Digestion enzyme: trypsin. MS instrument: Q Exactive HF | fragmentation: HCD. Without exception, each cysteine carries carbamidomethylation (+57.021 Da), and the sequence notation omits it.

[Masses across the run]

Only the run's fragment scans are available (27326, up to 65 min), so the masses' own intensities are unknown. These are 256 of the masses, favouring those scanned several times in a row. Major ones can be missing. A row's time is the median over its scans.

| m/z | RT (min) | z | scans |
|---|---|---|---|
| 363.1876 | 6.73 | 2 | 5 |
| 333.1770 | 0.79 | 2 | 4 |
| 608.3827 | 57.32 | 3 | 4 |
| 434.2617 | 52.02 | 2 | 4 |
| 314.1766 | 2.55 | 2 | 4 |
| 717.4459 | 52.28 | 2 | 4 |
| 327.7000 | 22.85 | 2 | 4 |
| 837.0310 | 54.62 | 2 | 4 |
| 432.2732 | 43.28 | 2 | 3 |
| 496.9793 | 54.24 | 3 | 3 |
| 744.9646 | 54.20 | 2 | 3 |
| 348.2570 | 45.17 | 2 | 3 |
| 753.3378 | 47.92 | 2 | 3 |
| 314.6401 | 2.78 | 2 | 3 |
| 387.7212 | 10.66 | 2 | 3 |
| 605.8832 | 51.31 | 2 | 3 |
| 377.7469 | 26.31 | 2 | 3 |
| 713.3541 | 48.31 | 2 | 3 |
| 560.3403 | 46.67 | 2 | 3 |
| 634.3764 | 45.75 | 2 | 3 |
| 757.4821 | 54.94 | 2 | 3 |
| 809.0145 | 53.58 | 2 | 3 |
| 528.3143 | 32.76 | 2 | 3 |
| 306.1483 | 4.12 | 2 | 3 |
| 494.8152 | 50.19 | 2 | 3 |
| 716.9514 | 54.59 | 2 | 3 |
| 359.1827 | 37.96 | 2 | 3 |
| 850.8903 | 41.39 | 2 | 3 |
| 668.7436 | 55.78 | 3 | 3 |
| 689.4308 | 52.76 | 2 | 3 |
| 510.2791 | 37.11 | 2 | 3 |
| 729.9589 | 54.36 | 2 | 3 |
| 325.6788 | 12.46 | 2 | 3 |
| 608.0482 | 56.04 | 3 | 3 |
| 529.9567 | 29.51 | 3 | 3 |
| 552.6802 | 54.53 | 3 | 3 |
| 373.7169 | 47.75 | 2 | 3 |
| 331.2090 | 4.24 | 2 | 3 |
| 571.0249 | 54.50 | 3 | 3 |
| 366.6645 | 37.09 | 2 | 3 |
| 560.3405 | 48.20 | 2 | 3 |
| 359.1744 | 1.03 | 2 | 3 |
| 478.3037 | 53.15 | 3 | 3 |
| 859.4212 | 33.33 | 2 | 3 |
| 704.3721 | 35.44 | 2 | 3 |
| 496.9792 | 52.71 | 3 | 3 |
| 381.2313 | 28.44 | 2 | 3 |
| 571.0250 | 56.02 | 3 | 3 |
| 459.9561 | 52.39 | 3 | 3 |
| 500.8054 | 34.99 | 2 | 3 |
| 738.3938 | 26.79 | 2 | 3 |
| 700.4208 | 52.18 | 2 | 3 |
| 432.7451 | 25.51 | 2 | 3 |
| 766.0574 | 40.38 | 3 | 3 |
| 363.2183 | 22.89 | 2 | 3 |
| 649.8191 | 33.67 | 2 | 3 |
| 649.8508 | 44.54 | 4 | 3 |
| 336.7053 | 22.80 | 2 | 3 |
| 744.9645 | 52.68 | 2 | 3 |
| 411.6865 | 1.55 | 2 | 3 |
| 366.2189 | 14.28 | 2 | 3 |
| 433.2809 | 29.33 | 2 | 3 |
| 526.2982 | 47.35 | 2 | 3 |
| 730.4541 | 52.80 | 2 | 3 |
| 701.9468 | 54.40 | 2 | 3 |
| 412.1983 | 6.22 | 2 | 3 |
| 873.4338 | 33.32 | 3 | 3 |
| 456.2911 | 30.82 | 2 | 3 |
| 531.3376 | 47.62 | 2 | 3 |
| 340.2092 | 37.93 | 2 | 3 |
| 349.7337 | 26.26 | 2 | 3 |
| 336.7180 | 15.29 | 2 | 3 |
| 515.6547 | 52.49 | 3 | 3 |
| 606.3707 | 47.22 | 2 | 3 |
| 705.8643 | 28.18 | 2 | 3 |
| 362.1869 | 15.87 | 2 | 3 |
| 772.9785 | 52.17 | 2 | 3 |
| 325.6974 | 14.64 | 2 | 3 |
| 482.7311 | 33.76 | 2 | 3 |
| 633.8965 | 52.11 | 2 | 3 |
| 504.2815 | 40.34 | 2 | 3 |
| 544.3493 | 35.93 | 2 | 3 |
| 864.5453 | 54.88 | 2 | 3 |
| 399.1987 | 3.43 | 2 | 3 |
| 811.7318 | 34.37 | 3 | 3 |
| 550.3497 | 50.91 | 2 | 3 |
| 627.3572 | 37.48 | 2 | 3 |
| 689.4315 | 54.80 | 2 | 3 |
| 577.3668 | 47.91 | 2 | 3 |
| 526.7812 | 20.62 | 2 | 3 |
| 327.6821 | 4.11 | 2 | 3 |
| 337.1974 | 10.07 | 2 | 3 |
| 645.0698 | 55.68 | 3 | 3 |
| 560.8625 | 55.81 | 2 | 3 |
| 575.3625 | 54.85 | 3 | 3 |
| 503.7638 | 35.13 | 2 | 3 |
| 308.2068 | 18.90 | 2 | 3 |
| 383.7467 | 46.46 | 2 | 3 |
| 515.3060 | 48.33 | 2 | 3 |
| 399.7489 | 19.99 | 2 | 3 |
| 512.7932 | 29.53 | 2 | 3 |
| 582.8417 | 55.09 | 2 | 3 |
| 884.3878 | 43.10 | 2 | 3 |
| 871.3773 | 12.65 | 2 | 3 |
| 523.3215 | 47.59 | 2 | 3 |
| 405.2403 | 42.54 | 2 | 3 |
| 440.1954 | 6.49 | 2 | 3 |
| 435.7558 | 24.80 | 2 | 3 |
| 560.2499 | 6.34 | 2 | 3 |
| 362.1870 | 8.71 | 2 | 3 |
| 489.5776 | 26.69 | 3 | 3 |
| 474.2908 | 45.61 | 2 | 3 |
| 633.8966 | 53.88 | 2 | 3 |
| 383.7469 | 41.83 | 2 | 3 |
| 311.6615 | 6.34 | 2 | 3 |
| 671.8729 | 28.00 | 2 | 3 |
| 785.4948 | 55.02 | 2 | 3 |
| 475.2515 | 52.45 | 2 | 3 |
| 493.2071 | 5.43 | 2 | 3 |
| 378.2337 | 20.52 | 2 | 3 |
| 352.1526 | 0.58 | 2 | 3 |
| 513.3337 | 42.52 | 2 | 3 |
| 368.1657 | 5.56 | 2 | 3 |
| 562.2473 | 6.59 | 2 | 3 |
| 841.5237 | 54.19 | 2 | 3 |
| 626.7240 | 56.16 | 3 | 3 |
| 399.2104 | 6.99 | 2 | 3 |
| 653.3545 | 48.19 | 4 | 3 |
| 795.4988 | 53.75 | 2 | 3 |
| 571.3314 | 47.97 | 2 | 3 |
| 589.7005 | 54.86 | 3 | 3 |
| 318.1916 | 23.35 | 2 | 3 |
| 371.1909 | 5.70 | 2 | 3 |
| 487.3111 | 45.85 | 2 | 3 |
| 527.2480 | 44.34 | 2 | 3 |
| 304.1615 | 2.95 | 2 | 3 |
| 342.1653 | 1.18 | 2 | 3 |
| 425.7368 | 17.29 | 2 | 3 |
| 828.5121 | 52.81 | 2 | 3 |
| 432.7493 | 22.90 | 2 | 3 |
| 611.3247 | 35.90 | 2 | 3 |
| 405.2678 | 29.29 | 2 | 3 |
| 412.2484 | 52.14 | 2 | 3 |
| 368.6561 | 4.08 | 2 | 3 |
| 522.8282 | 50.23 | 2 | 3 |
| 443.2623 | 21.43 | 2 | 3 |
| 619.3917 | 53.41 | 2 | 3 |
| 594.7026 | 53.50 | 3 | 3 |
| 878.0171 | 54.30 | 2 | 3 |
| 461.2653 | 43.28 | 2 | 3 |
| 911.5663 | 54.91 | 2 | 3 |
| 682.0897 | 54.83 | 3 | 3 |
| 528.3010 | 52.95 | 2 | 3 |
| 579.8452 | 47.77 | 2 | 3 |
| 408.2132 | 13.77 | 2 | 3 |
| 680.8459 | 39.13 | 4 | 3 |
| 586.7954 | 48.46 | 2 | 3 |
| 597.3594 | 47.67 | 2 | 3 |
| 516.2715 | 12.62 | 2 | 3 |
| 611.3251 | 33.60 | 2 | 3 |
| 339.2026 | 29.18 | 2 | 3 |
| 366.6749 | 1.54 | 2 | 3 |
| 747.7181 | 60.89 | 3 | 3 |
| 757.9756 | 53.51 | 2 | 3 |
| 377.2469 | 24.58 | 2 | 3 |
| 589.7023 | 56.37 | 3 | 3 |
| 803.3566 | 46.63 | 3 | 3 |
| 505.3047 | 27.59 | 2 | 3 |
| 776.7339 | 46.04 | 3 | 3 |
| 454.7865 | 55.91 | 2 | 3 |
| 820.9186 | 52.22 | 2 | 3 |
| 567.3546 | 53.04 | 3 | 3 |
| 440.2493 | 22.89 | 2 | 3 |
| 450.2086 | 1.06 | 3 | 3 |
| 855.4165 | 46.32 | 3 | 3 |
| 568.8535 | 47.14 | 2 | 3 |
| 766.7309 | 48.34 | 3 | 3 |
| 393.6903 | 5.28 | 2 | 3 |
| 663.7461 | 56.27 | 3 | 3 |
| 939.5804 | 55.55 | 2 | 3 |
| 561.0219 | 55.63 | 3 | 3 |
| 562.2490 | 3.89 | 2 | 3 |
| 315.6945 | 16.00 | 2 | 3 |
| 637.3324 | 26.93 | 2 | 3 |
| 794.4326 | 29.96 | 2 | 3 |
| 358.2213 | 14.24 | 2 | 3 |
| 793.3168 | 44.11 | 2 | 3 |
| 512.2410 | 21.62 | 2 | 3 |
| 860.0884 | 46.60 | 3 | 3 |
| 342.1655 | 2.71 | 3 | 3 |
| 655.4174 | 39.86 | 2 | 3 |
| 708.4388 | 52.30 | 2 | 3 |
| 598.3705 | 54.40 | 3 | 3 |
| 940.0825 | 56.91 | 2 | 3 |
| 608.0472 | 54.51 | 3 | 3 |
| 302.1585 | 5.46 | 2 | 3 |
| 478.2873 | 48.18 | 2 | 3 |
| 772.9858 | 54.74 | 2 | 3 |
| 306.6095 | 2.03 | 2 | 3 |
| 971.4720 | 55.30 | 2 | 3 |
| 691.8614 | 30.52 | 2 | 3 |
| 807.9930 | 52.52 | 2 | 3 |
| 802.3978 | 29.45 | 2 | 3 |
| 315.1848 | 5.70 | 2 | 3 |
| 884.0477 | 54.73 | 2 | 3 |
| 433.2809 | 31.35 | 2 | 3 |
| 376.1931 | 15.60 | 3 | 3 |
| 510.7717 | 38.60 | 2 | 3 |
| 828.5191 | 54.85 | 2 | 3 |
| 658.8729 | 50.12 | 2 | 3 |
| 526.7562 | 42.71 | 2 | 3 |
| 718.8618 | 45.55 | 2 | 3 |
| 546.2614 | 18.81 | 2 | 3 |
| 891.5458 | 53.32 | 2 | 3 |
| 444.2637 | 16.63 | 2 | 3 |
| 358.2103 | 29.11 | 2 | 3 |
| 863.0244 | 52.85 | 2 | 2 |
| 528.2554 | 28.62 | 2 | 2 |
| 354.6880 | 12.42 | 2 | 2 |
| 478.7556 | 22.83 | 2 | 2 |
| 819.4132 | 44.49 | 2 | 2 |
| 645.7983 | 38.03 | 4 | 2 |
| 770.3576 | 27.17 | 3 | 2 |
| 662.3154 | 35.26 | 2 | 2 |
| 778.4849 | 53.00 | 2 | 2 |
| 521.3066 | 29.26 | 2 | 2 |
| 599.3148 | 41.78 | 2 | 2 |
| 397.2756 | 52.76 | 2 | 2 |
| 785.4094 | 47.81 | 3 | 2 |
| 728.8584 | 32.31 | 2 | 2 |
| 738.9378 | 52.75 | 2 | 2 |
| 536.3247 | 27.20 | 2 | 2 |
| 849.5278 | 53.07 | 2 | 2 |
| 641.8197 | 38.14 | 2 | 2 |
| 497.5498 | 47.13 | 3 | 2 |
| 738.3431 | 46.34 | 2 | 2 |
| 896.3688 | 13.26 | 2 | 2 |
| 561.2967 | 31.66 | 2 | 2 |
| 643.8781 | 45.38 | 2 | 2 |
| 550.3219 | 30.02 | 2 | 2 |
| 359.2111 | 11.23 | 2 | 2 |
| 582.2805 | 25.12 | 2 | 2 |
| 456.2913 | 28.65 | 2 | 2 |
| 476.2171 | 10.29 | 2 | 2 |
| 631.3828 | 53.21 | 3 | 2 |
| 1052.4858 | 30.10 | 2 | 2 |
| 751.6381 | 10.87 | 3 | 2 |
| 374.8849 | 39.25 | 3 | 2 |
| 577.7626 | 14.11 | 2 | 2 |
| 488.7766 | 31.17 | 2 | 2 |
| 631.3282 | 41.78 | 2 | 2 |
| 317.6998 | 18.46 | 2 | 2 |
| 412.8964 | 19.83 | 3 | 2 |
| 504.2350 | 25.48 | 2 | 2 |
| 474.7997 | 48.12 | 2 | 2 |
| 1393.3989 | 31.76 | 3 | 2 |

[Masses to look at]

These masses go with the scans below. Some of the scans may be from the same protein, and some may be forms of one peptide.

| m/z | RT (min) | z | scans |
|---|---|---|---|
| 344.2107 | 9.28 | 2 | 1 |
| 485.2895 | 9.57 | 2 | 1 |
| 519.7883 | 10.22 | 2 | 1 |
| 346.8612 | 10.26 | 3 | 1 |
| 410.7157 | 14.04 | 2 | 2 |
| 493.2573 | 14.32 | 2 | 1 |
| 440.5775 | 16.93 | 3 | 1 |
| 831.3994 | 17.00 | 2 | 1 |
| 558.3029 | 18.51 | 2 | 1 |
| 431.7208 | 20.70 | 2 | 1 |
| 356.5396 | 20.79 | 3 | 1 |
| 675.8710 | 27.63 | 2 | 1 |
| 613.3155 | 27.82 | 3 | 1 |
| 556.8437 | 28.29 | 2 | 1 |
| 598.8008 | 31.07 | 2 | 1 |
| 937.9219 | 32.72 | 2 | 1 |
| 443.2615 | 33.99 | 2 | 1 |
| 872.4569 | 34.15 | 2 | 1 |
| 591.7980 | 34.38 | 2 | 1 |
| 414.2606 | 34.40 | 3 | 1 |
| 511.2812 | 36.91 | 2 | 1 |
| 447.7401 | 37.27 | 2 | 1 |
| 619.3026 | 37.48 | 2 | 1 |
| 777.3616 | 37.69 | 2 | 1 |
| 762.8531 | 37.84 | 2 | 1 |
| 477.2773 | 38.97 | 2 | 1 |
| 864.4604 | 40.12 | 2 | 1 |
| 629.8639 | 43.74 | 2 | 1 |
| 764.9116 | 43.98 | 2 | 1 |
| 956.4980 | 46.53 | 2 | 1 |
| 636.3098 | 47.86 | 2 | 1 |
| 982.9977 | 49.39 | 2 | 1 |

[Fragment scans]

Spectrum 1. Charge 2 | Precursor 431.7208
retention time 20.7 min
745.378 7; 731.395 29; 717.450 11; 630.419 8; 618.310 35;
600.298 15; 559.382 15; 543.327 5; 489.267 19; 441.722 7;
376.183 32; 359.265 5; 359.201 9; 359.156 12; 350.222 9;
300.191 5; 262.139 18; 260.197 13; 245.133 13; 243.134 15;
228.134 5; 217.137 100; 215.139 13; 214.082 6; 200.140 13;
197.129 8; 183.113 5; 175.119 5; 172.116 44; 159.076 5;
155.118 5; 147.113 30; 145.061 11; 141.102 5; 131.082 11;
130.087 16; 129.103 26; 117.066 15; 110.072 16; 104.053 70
Peak annotations:
- 147.113: y_1 +K
- 262.139: y_2 +D
- 376.183: y_4 +GG
- 489.267: y_5 +I
- 618.310: y_6 +E
- 731.395: y_7 +L
- 245.133: b_2 +ML
- 129.103: y_1-H2O
- 130.087: y_1-NH3
- 359.156: y_4-NH3
- 600.298: y_6-H2O
- 217.137: a_2
- 215.139: internal LE-CO
- 228.134: internal IGG
- 243.134: internal LE
- 104.053: immonium M
Peptide: MLEIGGDK (likely, 70%) or MLEINDK (long shot, 20%)

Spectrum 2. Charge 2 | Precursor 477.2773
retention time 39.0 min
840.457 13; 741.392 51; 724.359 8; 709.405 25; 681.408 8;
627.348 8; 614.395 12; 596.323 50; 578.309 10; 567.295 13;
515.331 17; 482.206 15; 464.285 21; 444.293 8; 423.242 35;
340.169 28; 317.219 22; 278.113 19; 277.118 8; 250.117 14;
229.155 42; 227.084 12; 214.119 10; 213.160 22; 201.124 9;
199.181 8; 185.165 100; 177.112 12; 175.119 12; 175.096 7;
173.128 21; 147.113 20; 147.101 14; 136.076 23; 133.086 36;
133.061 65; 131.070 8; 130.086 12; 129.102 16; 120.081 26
Peak annotations:
- 147.113: y_1 +K
- 317.219: y_3 +GI
- 464.285: y_4 +F
- 627.348: y_5 +Y
- 741.392: y_6 +N
- 840.457: y_7 +V
- 213.160: b_2 +LV
- 129.102: y_1-H2O
- 130.086: y_1-NH3
- 724.359: y_6-NH3
- 185.165: a_2
- 482.206: internal NYFG
- 120.081: immonium F
- 136.076: immonium Y
Peptide: LVNYFGIK (near certain, 99%)

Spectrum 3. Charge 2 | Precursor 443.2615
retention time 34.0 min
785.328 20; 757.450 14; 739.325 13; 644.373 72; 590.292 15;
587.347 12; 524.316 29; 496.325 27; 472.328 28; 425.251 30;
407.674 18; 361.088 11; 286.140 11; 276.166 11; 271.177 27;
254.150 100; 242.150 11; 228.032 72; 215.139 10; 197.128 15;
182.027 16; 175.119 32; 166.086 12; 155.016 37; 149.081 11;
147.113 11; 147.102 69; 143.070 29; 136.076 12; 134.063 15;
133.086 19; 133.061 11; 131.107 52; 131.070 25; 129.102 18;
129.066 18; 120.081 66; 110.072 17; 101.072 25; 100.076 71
Peak annotations:
- 175.119: y_1 +R
- 472.328: y_4 +LAL
- 587.347: y_5 +D
- 644.373: y_6 +G
- 757.450: y_7 +L
- 129.066: b_2 +GA
- 242.150: b_3 +L
- 271.177: y_2-NH3
- 101.072: a_2
- 286.140: internal LGD
Peptide: GALGDLALR (near certain, 99%)

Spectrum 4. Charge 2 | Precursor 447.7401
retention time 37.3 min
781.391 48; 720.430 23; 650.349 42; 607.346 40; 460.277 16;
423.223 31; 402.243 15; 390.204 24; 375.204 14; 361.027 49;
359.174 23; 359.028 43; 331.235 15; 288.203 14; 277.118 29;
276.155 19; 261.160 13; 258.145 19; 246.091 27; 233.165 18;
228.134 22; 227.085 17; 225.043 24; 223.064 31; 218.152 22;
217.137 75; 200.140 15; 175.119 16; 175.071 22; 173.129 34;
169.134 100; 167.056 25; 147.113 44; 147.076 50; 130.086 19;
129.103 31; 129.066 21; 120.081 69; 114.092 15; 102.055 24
Peak annotations:
- 147.113: y_1 +K
- 276.155: y_2 +E
- 423.223: y_3 +F
- 650.349: y_5 +NL
- 781.391: y_6 +M
- 359.174: b_3 +IMN
- 129.103: y_1-H2O
- 130.086: y_1-NH3
- 258.145: y_2-H2O
- 217.137: a_2
- 375.204: internal NLF
- 390.204: internal LFE
- 102.055: immonium E
- 120.081: immonium F
Peptide: IMNLFEK (near certain, 99%)

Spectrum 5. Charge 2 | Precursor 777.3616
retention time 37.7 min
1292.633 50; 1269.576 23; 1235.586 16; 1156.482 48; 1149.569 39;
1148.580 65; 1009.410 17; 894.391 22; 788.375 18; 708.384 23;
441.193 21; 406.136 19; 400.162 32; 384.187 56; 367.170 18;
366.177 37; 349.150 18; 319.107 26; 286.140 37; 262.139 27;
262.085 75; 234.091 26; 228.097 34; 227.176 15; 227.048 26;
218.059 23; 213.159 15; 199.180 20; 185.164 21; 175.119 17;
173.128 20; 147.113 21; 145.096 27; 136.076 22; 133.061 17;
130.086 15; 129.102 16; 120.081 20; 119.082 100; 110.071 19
Peak annotations:
- 147.113: y_1 +K
- 262.139: y_2 +D
- 708.384: y_6
- 1148.580: y_10
- 1292.633: y_12 +GS
- 262.085: b_2 +TC
- 319.107: b_3 +G
- 406.136: b_4 +S
- 129.102: y_1-H2O
- 130.086: y_1-NH3
- 234.091: a_2
- 136.076: immonium Y
Peptide: TCGSPDEVYALVDK (near certain, 99%)

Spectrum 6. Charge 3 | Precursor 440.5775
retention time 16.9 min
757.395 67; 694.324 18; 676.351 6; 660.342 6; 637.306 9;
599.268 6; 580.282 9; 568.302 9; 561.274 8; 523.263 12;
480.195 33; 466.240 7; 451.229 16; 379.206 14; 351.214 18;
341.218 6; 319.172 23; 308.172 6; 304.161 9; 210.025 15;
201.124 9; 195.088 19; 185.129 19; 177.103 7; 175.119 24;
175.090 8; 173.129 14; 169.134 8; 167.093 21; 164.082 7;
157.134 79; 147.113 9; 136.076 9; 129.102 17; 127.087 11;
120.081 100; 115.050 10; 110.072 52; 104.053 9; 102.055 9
Peak annotations:
- 175.119: y_1 +R
- 561.274: y_6
- 660.342: y_7 +V
- 757.395: y_8 +P
- 568.302: y_12++
- 379.206: y_12+++
- 185.129: b_2 +AI
- 157.134: a_2
- 308.172: internal LGH
- 110.072: immonium H
Peptide: AIALGHPVGASGNR (very likely, 90%)

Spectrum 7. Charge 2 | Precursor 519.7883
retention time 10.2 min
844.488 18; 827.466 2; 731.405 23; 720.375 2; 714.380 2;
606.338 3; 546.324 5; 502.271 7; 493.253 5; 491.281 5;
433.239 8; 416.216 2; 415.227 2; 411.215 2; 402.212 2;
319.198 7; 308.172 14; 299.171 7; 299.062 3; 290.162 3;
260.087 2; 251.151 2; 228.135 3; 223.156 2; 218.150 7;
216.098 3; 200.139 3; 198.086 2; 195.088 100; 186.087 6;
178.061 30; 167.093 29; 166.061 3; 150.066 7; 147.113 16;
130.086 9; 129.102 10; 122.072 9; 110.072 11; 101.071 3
Peak annotations:
- 147.113: y_1 +K
- 218.150: y_2 +A
- 319.198: y_3 +T
- 433.239: y_4 +N
- 546.324: y_5 +I
- 731.405: y_7 +GQ
- 844.488: y_8 +L
- 491.281: y_9++ +H
- 195.088: b_2 +GH
- 308.172: b_3 +L
- 493.253: b_5 +GQ
- 606.338: b_6 +I
- 720.375: b_7 +N
- 411.215: b_8++ +T
- 129.102: y_1-H2O
- 130.086: y_1-NH3
- 200.139: y_2-H2O
- 415.227: y_4-H2O
- 416.216: y_4-NH3
- 714.380: y_7-NH3
- 827.466: y_8-NH3
- 290.162: b_3-H2O
- 402.212: b_8-H2O++
- 167.093: a_2
- 186.087: internal GQ
- 198.086: internal NT-H2O
- 216.098: internal NT
- 223.156: internal HL-CO
- 228.135: internal IN
- 251.151: internal HL
- 299.171: internal LGQ
- 101.071: immonium Q
- 110.072: immonium H
Peptide: GHLGQINTAK (near certain, 99%)

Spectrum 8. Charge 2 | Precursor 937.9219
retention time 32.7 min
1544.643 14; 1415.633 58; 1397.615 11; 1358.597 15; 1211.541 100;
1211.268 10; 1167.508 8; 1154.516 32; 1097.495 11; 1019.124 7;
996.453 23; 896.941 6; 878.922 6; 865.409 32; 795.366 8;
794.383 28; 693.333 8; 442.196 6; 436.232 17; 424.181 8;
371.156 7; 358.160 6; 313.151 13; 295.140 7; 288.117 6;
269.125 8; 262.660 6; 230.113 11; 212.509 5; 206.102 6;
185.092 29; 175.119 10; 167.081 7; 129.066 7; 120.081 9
Peak annotations:
- 175.119: y_1 +R
- 436.232: y_3 +NF
- 693.333: y_5 +QE
- 794.383: y_6 +T
- 865.409: y_7 +A
- 996.453: y_8 +M
- 1097.495: y_9 +T
- 1154.516: y_10 +G
- 1211.541: y_11 +G
- 1358.597: y_12 +F
- 1415.633: y_13 +G
- 129.066: b_2 +GA
- 230.113: b_3 +T
- 1397.615: y_13-H2O
- 313.151: b_4-H2O
- 442.196: b_5-H2O
- 288.117: internal TEG
- 120.081: immonium F
Peptide: GATTEGFGGTMATQENFR (near certain, 99%)

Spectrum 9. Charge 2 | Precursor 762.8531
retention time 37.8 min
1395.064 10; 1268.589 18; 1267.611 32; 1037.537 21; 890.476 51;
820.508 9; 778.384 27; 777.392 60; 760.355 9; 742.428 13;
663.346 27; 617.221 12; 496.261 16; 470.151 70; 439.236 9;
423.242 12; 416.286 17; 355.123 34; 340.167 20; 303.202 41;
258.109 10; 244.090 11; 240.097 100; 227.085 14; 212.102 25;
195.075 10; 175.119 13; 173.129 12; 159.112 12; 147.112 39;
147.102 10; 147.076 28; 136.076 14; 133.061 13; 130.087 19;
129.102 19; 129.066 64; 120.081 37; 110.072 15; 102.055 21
Peak annotations:
- 147.112: y_1 +K
- 303.202: y_3 +GV
- 416.286: y_4 +I
- 663.346: y_6 +SC
- 777.392: y_7 +N
- 890.476: y_8 +L
- 1037.537: y_9 +F
- 1267.611: y_11 +DD
- 258.109: b_2 +EQ
- 129.102: y_1-H2O
- 130.087: y_1-NH3
- 760.355: y_7-NH3
- 240.097: b_2-H2O
- 355.123: b_3-H2O
- 470.151: b_4-H2O
- 617.221: b_5-H2O
- 102.055: a_1
- 244.090: internal QD
- 120.081: immonium F
Peptide: EQDDFLNSCIGVK (near certain, 99%)

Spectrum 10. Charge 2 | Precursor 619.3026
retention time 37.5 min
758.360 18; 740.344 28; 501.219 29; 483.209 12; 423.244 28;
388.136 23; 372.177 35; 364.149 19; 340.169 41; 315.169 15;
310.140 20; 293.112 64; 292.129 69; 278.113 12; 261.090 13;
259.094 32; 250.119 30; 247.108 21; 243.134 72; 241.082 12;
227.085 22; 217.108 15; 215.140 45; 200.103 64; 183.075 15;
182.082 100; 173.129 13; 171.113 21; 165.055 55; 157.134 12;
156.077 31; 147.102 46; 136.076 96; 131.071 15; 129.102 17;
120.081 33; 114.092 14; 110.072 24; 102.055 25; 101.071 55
Peak annotations:
- 182.082: y_1 +Y
- 310.140: y_2 +Q
- 243.134: b_2 +IE
- 372.177: b_3 +E
- 501.219: b_4 +E
- 758.360: b_7 +LGS
- 292.129: y_2-H2O
- 293.112: y_2-NH3
- 364.149: y_3-NH3
- 483.209: b_4-H2O
- 740.344: b_7-H2O
- 215.140: a_2
- 171.113: internal LG
- 200.103: internal AQ
- 241.082: internal EE-H2O
- 259.094: internal EE
- 315.169: internal GSVA
- 388.136: internal EEE
- 101.071: immonium Q
- 102.055: immonium E
- 136.076: immonium Y
Peptide: IEEELGSVAQY (near certain, 99%)

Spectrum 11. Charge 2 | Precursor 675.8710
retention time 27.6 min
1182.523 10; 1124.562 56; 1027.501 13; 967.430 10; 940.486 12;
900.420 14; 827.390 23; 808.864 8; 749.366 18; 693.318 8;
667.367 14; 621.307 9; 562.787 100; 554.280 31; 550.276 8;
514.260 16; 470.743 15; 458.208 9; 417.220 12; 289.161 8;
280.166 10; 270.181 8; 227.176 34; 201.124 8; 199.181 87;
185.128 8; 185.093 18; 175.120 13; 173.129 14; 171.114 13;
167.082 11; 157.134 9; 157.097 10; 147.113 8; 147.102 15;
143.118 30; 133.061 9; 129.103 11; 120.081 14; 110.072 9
Peak annotations:
- 175.120: y_1 +R
- 289.161: y_2 +N
- 417.220: y_3 +Q
- 554.280: y_4 +H
- 667.367: y_5 +I
- 827.390: y_6 +C
- 940.486: y_7 +L
- 470.743: y_7++
- 1027.501: y_8 +S
- 514.260: y_8++
- 1124.562: y_9 +P
- 562.787: y_9++
- 227.176: b_2 +II
- 199.181: a_2
- 157.097: internal PS-CO
- 167.082: internal PS-H2O
- 173.129: internal SL-CO
- 185.093: internal PS
- 201.124: internal SL
- 458.208: internal PSLC
- 110.072: immonium H
Peptide: IIPSLCIHQNR (near certain, 99%)

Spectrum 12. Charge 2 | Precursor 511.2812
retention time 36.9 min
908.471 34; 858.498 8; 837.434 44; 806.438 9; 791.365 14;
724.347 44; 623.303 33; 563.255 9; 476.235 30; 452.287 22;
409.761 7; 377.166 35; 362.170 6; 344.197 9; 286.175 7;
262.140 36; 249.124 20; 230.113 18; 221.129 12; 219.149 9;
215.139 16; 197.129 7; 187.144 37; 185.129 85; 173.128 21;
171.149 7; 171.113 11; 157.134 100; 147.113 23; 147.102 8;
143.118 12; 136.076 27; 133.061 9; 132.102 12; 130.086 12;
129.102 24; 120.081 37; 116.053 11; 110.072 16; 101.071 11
Peak annotations:
- 147.113: y_1 +K
- 262.140: y_2 +D
- 377.166: y_3 +D
- 476.235: y_4 +V
- 623.303: y_5 +F
- 724.347: y_6 +T
- 837.434: y_7 +L
- 908.471: y_8 +A
- 185.129: b_2 +IA
- 129.102: y_1-H2O
- 130.086: y_1-NH3
- 157.134: a_2
- 187.144: internal LT-CO
- 197.129: internal LT-H2O
- 215.139: internal LT
- 221.129: internal TF-CO
- 249.124: internal TF
- 286.175: internal ALT
- 362.170: internal FVD
- 120.081: immonium F
Peptide: IALTFVDDK (near certain, 99%)

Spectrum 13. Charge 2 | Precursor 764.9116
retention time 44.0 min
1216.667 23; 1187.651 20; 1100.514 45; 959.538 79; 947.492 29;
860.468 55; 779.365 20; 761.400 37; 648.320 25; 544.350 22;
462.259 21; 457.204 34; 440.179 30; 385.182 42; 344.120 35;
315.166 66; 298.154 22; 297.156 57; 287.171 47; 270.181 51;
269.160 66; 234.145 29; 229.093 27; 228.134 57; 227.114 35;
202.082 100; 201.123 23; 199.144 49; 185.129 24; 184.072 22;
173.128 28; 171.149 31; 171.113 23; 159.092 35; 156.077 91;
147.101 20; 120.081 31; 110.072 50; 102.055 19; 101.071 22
Peak annotations:
- 234.145: y_2 +SK
- 462.259: y_4 +DL
- 648.320: y_6 +DA
- 761.400: y_7 +L
- 860.468: y_8 +V
- 959.538: y_9 +V
- 1187.651: y_11 +DI
- 228.134: b_2 +IN
- 457.204: b_4 +ND
- 440.179: b_4-NH3
- 344.120: internal NND
Peptide: INNDIVVLDADLSK (near certain, 99%)

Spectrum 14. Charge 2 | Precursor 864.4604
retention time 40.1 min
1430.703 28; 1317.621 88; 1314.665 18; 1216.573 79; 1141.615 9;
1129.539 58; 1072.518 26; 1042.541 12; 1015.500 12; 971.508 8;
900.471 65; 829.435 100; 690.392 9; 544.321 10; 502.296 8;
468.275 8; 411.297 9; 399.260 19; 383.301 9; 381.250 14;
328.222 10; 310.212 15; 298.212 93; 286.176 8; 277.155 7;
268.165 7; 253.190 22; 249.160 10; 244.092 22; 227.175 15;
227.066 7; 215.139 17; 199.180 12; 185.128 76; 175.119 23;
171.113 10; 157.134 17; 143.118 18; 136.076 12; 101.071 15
Peak annotations:
- 175.119: y_1 +R
- 544.321: y_5
- 829.435: y_8 +PGM
- 900.471: y_9 +A
- 1015.500: y_10 +D
- 1072.518: y_11 +G
- 1129.539: y_12 +G
- 1216.573: y_13 +S
- 1317.621: y_14 +T
- 1430.703: y_15 +L
- 185.128: b_2 +LA
- 298.212: b_3 +I
- 411.297: b_4 +L
- 157.134: a_2
- 383.301: a_4
- 199.180: internal IL-CO
- 215.139: internal LT
- 227.175: internal IL
- 244.092: internal GDA
- 310.212: internal ILT-H2O
- 328.222: internal ILT
- 399.260: internal AILT
Peptide: LAILTSGGDAPGMNAAIR (near certain, 99%)
Probably mixed in: YLENM[Oxidation]TQDQTLVVASGHPTGLFR [z=3] - b_2 277.155, y_6 690.392, y_9 971.508, y_10 1042.541, y_11 1141.615

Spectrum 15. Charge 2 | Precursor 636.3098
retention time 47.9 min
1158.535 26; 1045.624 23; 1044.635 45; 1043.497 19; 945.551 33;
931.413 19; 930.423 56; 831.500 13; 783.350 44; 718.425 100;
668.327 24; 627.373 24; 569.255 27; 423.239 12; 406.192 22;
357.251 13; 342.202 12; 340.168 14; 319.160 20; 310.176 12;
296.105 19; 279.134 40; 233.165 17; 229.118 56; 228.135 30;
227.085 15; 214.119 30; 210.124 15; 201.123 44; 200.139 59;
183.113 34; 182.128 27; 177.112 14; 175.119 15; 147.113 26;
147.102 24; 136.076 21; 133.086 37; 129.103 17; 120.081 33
Peak annotations:
- 147.113: y_1 +K
- 319.160: y_3 +GD
- 406.192: y_4 +S
- 569.255: y_5 +Y
- 668.327: y_6 +V
- 783.350: y_7 +D
- 930.423: y_8 +F
- 1043.497: y_9 +I
- 1158.535: y_10 +D
- 229.118: b_2 +ID
- 342.202: b_3 +I
- 129.103: y_1-H2O
- 201.123: a_2
- 120.081: immonium F
- 136.076: immonium Y
Peptide: IDIFDVYSGDK (near certain, 99%)

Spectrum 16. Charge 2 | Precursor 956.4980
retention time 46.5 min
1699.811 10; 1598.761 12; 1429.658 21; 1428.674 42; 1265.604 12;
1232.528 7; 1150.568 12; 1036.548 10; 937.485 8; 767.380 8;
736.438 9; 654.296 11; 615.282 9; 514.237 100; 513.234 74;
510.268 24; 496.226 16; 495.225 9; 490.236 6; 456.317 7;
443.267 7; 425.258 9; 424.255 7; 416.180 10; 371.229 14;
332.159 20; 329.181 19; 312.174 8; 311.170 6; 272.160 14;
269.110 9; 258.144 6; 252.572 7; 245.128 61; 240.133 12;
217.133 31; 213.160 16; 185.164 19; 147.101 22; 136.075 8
Peak annotations:
- 510.268: y_4
- 736.438: y_6 +LI
- 1036.548: y_9 +NGE
- 1150.568: y_10 +N
- 1265.604: y_11 +D
- 1428.674: y_12 +Y
- 1598.761: y_14 +GI
- 1699.811: y_15 +T
- 213.160: b_2 +IV
- 371.229: b_4 +TG
- 185.164: a_2
- 240.133: internal VTG-H2O
- 258.144: internal VTG
- 272.160: internal TGI
- 136.075: immonium Y
Peptide: IVTGIYDNNGELISTFR (near certain, 99%)

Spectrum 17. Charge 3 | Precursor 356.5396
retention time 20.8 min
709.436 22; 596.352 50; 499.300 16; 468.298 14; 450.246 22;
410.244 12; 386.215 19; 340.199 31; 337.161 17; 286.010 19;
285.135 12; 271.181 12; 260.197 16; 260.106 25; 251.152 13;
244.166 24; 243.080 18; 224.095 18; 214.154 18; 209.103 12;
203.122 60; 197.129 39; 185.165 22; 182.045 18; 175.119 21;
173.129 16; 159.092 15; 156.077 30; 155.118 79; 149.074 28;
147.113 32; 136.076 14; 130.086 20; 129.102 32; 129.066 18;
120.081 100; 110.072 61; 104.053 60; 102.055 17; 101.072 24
Peak annotations:
- 147.113: y_1 +K
- 260.197: y_2 +L
- 596.352: y_6
- 709.436: y_7 +I
- 129.102: y_1-H2O
- 130.086: y_1-NH3
- 203.122: a_2
- 337.161: internal GAAH
- 101.072: immonium Q
- 104.053: immonium M
- 110.072: immonium H
Peptide: VMQIGAAHLK (near certain, 99%)

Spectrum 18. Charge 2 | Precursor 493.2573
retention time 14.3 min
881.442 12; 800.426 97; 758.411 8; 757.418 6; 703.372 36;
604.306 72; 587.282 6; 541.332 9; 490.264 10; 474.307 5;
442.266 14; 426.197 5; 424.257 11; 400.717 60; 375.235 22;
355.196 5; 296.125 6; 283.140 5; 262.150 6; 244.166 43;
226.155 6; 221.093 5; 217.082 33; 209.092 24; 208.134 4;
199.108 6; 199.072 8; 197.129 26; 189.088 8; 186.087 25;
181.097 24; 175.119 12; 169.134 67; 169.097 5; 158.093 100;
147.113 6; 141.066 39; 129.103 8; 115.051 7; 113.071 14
Peak annotations:
- 175.119: y_1 +R
- 262.150: y_2 +S
- 375.235: y_3 +L
- 490.264: y_4 +D
- 604.306: y_5 +N
- 703.372: y_6 +V
- 800.426: y_7 +P
- 400.717: y_7++
- 186.087: b_2 +NA
- 283.140: b_3 +P
- 587.282: y_5-NH3
- 158.093: a_2
- 169.097: internal AP
- 169.134: internal PV-CO
- 197.129: internal PV
- 426.197: internal PVND
Peptide: NAPVNDLSR (near certain, 99%)

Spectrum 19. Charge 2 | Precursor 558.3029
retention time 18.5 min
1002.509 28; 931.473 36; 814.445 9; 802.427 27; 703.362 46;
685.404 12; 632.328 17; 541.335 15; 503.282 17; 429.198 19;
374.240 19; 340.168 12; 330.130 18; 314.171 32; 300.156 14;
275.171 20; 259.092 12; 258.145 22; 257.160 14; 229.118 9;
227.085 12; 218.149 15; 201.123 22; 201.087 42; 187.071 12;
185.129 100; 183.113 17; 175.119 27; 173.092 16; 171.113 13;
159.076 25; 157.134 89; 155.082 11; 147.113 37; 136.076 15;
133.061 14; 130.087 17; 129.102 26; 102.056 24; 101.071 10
Peak annotations:
- 147.113: y_1 +K
- 275.171: y_2 +Q
- 374.240: y_3 +V
- 503.282: y_4 +E
- 632.328: y_5 +E
- 703.362: y_6 +A
- 802.427: y_7 +V
- 931.473: y_8 +E
- 1002.509: y_9 +A
- 185.129: b_2 +IA
- 314.171: b_3 +E
- 129.102: y_1-H2O
- 130.087: y_1-NH3
- 257.160: y_2-H2O
- 258.145: y_2-NH3
- 157.134: a_2
- 171.113: internal VA
- 173.092: internal AE-CO
- 201.087: internal AE
- 201.123: internal EV-CO
- 229.118: internal EV
- 259.092: internal EE
- 300.156: internal AEV
- 330.130: internal AEE
- 429.198: internal EVAE
- 101.071: immonium Q
- 102.056: immonium E
Peptide: IAEVAEEVQK (near certain, 99%)

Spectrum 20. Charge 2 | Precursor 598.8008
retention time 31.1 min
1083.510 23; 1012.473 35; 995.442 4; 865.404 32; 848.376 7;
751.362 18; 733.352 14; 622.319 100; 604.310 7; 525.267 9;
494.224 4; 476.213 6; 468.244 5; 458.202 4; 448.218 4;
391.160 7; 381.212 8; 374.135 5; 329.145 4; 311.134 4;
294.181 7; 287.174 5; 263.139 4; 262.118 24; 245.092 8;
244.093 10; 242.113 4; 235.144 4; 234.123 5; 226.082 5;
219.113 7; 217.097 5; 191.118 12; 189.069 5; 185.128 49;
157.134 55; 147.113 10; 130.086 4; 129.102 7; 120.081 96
Peak annotations:
- 147.113: y_1 +K
- 294.181: y_2 +F
- 381.212: y_3 +S
- 468.244: y_4 +S
- 525.267: y_5 +G
- 263.139: y_5++
- 622.319: y_6 +P
- 751.362: y_7 +E
- 865.404: y_8 +N
- 1012.473: y_9 +F
- 1083.510: y_10 +A
- 185.128: b_2 +IA
- 129.102: y_1-H2O
- 130.086: y_1-NH3
- 604.310: y_6-H2O
- 733.352: y_7-H2O
- 848.376: y_8-NH3
- 995.442: y_9-NH3
- 157.134: a_2
- 191.118: internal AF-CO
- 219.113: internal AF
- 226.082: internal NE-H2O
- 234.123: internal FN-CO
- 242.113: internal PGS
- 244.093: internal NE
- 262.118: internal FN
- 329.145: internal PGSS
- 391.160: internal FNE
- 476.213: internal PGSSF
- 120.081: immonium F
Peptide: IAFNEPGSSFK (near certain, 99%)

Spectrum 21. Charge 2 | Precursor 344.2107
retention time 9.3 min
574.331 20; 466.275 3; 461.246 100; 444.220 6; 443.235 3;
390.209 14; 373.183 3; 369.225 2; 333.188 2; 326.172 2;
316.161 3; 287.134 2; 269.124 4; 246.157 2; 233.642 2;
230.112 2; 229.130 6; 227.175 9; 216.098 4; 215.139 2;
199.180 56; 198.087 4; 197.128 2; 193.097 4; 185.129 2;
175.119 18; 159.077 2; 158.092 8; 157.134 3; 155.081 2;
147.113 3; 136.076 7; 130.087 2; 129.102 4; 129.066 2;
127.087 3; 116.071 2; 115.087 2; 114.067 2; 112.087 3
Peak annotations:
- 175.119: y_1 +R
- 246.157: y_2 +A
- 333.188: y_3 +S
- 390.209: y_4 +G
- 461.246: y_5 +A
- 574.331: y_6 +I
- 227.175: b_2 +II
- 158.092: y_1-NH3
- 229.130: y_2-NH3
- 316.161: y_3-NH3
- 373.183: y_4-NH3
- 443.235: y_5-H2O
- 444.220: y_5-NH3
- 199.180: a_2
- 129.066: internal AG
- 157.134: internal IA-CO
- 159.077: internal SA
- 185.129: internal IA
- 198.087: internal AGS-H2O
- 216.098: internal AGS
- 287.134: internal AGSA
- 112.087: immonium R-NH3
Peptide: IIAGSAR (near certain, 99%)

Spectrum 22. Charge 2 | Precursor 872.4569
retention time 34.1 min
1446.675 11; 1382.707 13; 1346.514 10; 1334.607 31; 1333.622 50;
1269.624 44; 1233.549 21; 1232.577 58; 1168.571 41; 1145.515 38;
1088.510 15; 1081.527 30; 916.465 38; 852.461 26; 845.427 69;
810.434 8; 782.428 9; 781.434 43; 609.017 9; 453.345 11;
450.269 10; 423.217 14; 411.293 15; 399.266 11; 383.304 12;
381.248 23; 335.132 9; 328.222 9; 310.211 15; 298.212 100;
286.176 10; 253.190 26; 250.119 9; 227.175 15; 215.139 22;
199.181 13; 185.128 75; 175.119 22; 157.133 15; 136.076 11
Relative to scan 14, the neutral mass is about 15.99 Da heavier. Shared peaks include scan 14's b_2, b_3, b_4 and y_1. Shifted by that mass: scan 14's y_8 to 845.427, y_9 to 916.465, y_11 to 1088.510, y_13 to 1232.577, y_14 to 1333.622.
Peak annotations:
- 175.119: y_1 +R
- 845.427: y_8
- 916.465: y_9 +A
- 1088.510: y_11 +GD
- 1232.577: y_13 +SG
- 1333.622: y_14 +T
- 185.128: b_2 +LA
- 298.212: b_3 +I
- 411.293: b_4 +L
- 781.434: y_8-CH4SO
- 852.461: y_9-CH4SO
- 1168.571: y_13-CH4SO
- 1382.707: y_15-CH4SO
- 810.434: b_9-H2O
- 157.133: a_2
- 383.304: a_4
- 199.181: internal IL-CO
- 215.139: internal LT
- 227.175: internal IL
- 310.211: internal ILT-H2O
- 328.222: internal ILT
Peptide: LAILTSGGDAPGM[Oxidation]NAAIR (near certain, 98%)

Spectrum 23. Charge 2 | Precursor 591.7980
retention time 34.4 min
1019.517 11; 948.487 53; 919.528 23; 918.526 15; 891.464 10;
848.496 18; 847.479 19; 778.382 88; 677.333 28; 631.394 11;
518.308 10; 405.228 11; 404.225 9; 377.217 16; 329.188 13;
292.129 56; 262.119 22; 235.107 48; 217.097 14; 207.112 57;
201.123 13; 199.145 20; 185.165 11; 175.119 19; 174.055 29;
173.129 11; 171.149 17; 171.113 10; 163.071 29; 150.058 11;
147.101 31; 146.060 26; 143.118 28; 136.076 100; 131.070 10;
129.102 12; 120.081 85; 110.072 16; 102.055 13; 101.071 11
Peak annotations:
- 175.119: y_1 +R
- 677.333: y_6
- 778.382: y_7 +T
- 891.464: y_8 +I
- 948.487: y_9 +G
- 1019.517: y_10 +A
- 235.107: b_2 +YA
- 292.129: b_3 +G
- 217.097: b_2-H2O
- 207.112: a_2
- 143.118: internal GI-CO
- 171.113: internal GI
- 120.081: immonium F
- 136.076: immonium Y
Peptide: YAGITSPFGNR (near certain, 99%)

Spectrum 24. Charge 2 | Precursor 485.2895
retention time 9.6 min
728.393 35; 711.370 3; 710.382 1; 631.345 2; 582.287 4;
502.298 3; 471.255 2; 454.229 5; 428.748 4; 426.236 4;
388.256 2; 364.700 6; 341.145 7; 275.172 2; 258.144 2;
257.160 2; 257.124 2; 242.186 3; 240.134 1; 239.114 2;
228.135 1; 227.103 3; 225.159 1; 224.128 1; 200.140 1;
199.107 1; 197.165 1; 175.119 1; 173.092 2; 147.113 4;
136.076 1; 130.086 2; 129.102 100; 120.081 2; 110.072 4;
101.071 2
Peak annotations:
- 147.113: y_1 +K
- 275.172: y_2 +Q
- 388.256: y_3 +L
- 502.298: y_4 +N
- 631.345: y_5 +E
- 728.393: y_6 +P
- 364.700: y_6++
- 428.748: y_7++ +K
- 242.186: b_2 +IK
- 129.102: y_1-H2O
- 130.086: y_1-NH3
- 257.160: y_2-H2O
- 258.144: y_2-NH3
- 710.382: y_6-H2O
- 711.370: y_6-NH3
- 225.159: b_2-NH3
- 341.145: internal PEN
- 454.229: internal PENL
- 582.287: internal PENLQ
- 101.071: immonium Q
Peptide: IKPENLQK (near certain, 99%)

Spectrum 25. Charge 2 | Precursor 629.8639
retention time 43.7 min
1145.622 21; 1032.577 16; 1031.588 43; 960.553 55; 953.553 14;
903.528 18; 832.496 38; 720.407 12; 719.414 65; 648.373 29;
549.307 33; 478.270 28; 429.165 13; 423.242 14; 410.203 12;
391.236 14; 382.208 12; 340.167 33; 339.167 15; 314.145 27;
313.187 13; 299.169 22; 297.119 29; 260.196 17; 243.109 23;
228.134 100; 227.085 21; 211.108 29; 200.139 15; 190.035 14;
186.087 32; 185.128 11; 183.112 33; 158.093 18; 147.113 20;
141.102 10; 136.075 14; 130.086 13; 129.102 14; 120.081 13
Peak annotations:
- 147.113: y_1 +K
- 260.196: y_2 +I
- 391.236: y_3 +M
- 478.270: y_4 +S
- 549.307: y_5 +A
- 648.373: y_6 +V
- 719.414: y_7 +A
- 832.496: y_8 +I
- 903.528: y_9 +A
- 960.553: y_10 +G
- 1031.588: y_11 +A
- 1145.622: y_12 +N
- 228.134: b_2 +IN
- 299.169: b_3 +A
- 129.102: y_1-H2O
- 130.086: y_1-NH3
- 211.108: b_2-NH3
- 339.167: b_4-NH3
- 410.203: b_5-NH3
- 200.139: a_2
- 158.093: internal NA-CO
- 185.128: internal AI
- 186.087: internal NA
- 243.109: internal NAG
- 313.187: internal AGAI
- 314.145: internal NAGA
Peptide: INAGAIAVASMIK (near certain, 99%)

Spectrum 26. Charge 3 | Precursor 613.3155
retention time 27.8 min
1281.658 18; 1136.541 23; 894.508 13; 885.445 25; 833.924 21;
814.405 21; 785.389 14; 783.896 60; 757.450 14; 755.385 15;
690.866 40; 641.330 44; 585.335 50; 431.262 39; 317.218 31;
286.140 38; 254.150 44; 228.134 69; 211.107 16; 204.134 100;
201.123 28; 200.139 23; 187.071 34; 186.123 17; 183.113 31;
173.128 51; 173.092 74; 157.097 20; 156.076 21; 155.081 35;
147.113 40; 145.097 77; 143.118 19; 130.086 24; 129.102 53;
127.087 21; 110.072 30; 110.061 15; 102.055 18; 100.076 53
Peak annotations:
- 147.113: y_1 +K
- 204.134: y_2 +G
- 317.218: y_3 +I
- 431.262: y_4 +N
- 757.450: y_7 +NLV
- 894.508: y_8 +H
- 1281.658: y_12
- 641.330: y_12++
- 690.866: y_13++ +V
- 755.385: y_14++ +E
- 783.896: y_15++ +G
- 173.092: b_2 +AT
- 129.102: y_1-H2O
- 130.086: y_1-NH3
- 186.123: y_2-H2O
- 155.081: b_2-H2O
- 254.150: b_3-H2O
- 145.097: a_2
- 157.097: internal VG
- 173.128: internal TV-CO
- 183.113: internal TV-H2O
- 187.071: internal GE
- 200.139: internal NL-CO
- 201.123: internal TV
- 228.134: internal NL
- 286.140: internal VGE
- 102.055: immonium E
- 110.072: immonium H
Peptide: ATVGEVGNSEHNLVNIGK (near certain, 99%)

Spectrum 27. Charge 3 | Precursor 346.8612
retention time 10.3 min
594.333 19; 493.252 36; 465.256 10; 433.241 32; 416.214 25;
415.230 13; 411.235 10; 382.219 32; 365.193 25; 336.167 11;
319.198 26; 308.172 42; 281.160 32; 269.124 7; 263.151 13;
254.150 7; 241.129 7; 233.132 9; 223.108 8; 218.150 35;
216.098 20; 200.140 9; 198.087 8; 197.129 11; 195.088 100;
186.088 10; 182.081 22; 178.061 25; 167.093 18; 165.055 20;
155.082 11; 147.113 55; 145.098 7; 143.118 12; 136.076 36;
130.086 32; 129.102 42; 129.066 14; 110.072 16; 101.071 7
The same neutral mass as scan 7, in a different charge state and at about the same time. Recurring here: that scan's b_2, b_3, b_5, y_1, y_2, y_3 and y_4.
Peak annotations:
- 147.113: y_1 +K
- 218.150: y_2 +A
- 319.198: y_3 +T
- 433.241: y_4 +N
- 195.088: b_2 +GH
- 308.172: b_3 +L
- 365.193: b_4 +G
- 493.252: b_5 +Q
- 129.102: y_1-H2O
- 130.086: y_1-NH3
- 200.140: y_2-H2O
- 415.230: y_4-H2O
- 416.214: y_4-NH3
- 167.093: a_2
- 465.256: a_5
- 186.088: internal GQ
- 198.087: internal NT-H2O
- 216.098: internal NT
- 101.071: immonium Q
- 110.072: immonium H
Peptide: GHLGQINTAK (near certain, 99%)

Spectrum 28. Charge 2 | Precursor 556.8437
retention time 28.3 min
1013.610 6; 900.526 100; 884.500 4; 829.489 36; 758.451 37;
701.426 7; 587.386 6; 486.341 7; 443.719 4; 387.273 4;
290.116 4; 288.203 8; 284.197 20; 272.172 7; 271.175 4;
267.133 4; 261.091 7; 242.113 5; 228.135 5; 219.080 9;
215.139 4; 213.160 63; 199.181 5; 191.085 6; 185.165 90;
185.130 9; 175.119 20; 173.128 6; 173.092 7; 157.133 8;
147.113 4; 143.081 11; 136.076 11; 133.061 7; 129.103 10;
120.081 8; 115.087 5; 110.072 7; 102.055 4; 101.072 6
Peak annotations:
- 175.119: y_1 +R
- 288.203: y_2 +L
- 387.273: y_3 +V
- 486.341: y_4 +V
- 587.386: y_5 +T
- 701.426: y_6 +N
- 758.451: y_7 +G
- 829.489: y_8 +A
- 900.526: y_9 +A
- 1013.610: y_10 +L
- 213.160: b_2 +VL
- 284.197: b_3 +A
- 271.175: y_2-NH3
- 185.165: a_2
- 115.087: internal AA-CO
- 143.081: internal AA
- 157.133: internal LA-CO
- 185.130: internal LA
Peptide: VLAAGNTVVLR (near certain, 99%)

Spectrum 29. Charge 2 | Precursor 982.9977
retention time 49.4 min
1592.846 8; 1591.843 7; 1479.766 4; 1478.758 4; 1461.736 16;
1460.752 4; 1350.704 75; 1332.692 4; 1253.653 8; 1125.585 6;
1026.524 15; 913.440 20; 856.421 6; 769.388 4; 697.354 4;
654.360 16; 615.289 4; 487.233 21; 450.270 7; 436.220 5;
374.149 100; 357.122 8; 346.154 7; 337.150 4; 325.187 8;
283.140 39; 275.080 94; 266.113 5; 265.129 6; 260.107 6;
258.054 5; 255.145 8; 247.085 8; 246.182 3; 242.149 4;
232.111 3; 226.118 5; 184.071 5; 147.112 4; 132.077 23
Peak annotations:
- 147.112: y_1 +K
- 246.182: y_2 +V
- 450.270: y_4 +GF
- 654.360: y_6 +GF
- 769.388: y_7 +D
- 856.421: y_8 +S
- 913.440: y_9 +G
- 1026.524: y_10 +I
- 1125.585: y_11 +V
- 1253.653: y_13 +GA
- 1350.704: y_14 +P
- 1478.758: y_15 +Q
- 1591.843: y_16 +I
- 275.080: b_2 +NC
- 374.149: b_3 +V
- 487.233: b_4 +I
- 615.289: b_5 +Q
- 1332.692: y_14-H2O
- 1460.752: y_15-H2O
- 1461.736: y_15-NH3
- 258.054: b_2-NH3
- 357.122: b_3-NH3
- 247.085: a_2
- 346.154: a_3
- 226.118: internal QP
- 232.111: internal CV-CO
- 242.149: internal IQ
- 260.107: internal CV
- 283.140: internal QPG
- 325.187: internal PGAV
- 1479.766: y_15 M+1
- 1592.846: y_16 M+1
Peptide: NCVIQPGAVIGSDGFGFVK (near certain, 99%)

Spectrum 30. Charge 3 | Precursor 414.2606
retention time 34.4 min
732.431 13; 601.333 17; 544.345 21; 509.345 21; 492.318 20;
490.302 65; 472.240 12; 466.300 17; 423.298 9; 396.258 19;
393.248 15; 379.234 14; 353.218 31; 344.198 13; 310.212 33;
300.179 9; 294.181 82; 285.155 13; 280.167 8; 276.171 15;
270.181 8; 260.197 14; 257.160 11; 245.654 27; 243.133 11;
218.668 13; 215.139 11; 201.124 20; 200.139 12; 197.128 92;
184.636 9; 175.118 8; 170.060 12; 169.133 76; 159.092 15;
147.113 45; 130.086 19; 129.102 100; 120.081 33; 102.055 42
Peak annotations:
- 147.113: y_1 +K
- 294.181: y_2 +F
- 393.248: y_3 +V
- 197.128: y_3++
- 490.302: y_4 +P
- 245.654: y_4++
- 732.431: y_6 +LE
- 200.139: b_2 +AK
- 396.258: b_4 +PV
- 509.345: b_5 +I
- 129.102: y_1-H2O
- 130.086: y_1-NH3
- 276.171: y_2-H2O
- 601.333: y_5-H2O
- 280.167: b_3-NH3
- 379.234: b_4-NH3
- 492.318: b_5-NH3
- 215.139: internal LE-CO
- 243.133: internal LE
- 310.212: internal PVI
- 344.198: internal PVF
- 423.298: internal PVIL
- 102.055: immonium E
- 120.081: immonium F
Peptide: AKPVILEPVFK (near certain, 99%)

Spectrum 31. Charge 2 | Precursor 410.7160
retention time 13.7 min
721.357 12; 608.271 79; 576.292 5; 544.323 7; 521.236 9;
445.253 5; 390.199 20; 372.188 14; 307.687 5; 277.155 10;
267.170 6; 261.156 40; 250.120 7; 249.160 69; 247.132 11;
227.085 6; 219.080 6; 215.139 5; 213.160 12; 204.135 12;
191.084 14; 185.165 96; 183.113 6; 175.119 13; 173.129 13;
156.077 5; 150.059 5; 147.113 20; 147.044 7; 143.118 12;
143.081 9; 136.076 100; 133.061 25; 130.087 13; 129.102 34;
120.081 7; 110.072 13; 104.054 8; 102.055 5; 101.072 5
Peak annotations:
- 147.113: y_1 +K
- 204.135: y_2 +G
- 261.156: y_3 +G
- 390.199: y_4 +E
- 521.236: y_5 +M
- 608.271: y_6 +S
- 721.357: y_7 +I
- 213.160: b_2 +VI
- 129.102: y_1-H2O
- 130.087: y_1-NH3
- 372.188: y_4-H2O
- 185.165: a_2
- 191.084: internal SM-CO
- 219.080: internal SM
- 102.055: immonium E
- 104.054: immonium M
Peptide: VISMEGGK (near certain, 99%)

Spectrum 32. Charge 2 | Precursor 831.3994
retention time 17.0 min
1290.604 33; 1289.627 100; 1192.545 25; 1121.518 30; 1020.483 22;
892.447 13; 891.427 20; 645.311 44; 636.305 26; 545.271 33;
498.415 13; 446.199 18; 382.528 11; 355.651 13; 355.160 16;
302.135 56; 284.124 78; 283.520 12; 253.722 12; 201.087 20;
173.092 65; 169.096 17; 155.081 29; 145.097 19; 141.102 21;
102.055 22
Peak annotations:
- 891.427: y_9
- 1020.483: y_10 +E
- 1121.518: y_11 +T
- 1289.627: y_13 +PA
- 645.311: y_13++
- 173.092: b_2 +AT
- 302.135: b_3 +E
- 636.305: y_13-H2O++
- 155.081: b_2-H2O
- 284.124: b_3-H2O
- 355.160: b_4-H2O
- 145.097: a_2
- 141.102: internal AP-CO
- 169.096: internal AP
- 201.087: internal EA
- 102.055: immonium E
Peptide: ATEAPATETTEAAAEAK (very likely, 90%)

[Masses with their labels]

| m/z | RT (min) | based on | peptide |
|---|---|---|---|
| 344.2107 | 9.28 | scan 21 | IIAGSAR |
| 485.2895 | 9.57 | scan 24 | IKPENLQK |
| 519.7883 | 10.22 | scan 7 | GHLGQINTAK |
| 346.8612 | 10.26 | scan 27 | GHLGQINTAK |
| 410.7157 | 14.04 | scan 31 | VISMEGGK |
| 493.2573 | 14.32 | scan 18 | NAPVNDLSR |
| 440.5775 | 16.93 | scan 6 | AIALGHPVGASGNR |
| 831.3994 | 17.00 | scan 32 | ATEAPATETTEAAAEAK |
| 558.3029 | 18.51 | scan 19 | IAEVAEEVQK |
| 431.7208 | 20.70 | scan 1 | MLEIGGDK (uncertain) |
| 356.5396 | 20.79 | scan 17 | VMQIGAAHLK |
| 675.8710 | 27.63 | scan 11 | IIPSLCIHQNR |
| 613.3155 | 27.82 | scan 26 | ATVGEVGNSEHNLVNIGK |
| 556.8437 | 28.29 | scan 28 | VLAAGNTVVLR |
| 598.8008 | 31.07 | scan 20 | IAFNEPGSSFK |
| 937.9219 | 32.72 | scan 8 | GATTEGFGGTMATQENFR |
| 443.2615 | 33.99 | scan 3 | GALGDLALR |
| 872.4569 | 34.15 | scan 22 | LAILTSGGDAPGM[Oxidation]NAAIR |
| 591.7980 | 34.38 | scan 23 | YAGITSPFGNR |
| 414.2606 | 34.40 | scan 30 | AKPVILEPVFK |
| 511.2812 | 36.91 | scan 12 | IALTFVDDK |
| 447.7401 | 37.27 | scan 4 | IMNLFEK |
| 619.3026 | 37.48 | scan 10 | IEEELGSVAQY |
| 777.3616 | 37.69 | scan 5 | TCGSPDEVYALVDK |
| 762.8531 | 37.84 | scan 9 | EQDDFLNSCIGVK |
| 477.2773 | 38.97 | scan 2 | LVNYFGIK |
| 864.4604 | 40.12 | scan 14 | LAILTSGGDAPGMNAAIR |
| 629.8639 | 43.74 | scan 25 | INAGAIAVASMIK |
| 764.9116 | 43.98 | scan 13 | INNDIVVLDADLSK |
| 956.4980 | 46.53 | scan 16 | IVTGIYDNNGELISTFR |
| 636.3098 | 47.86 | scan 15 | IDIFDVYSGDK |
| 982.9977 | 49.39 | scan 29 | NCVIQPGAVIGSDGFGFVK |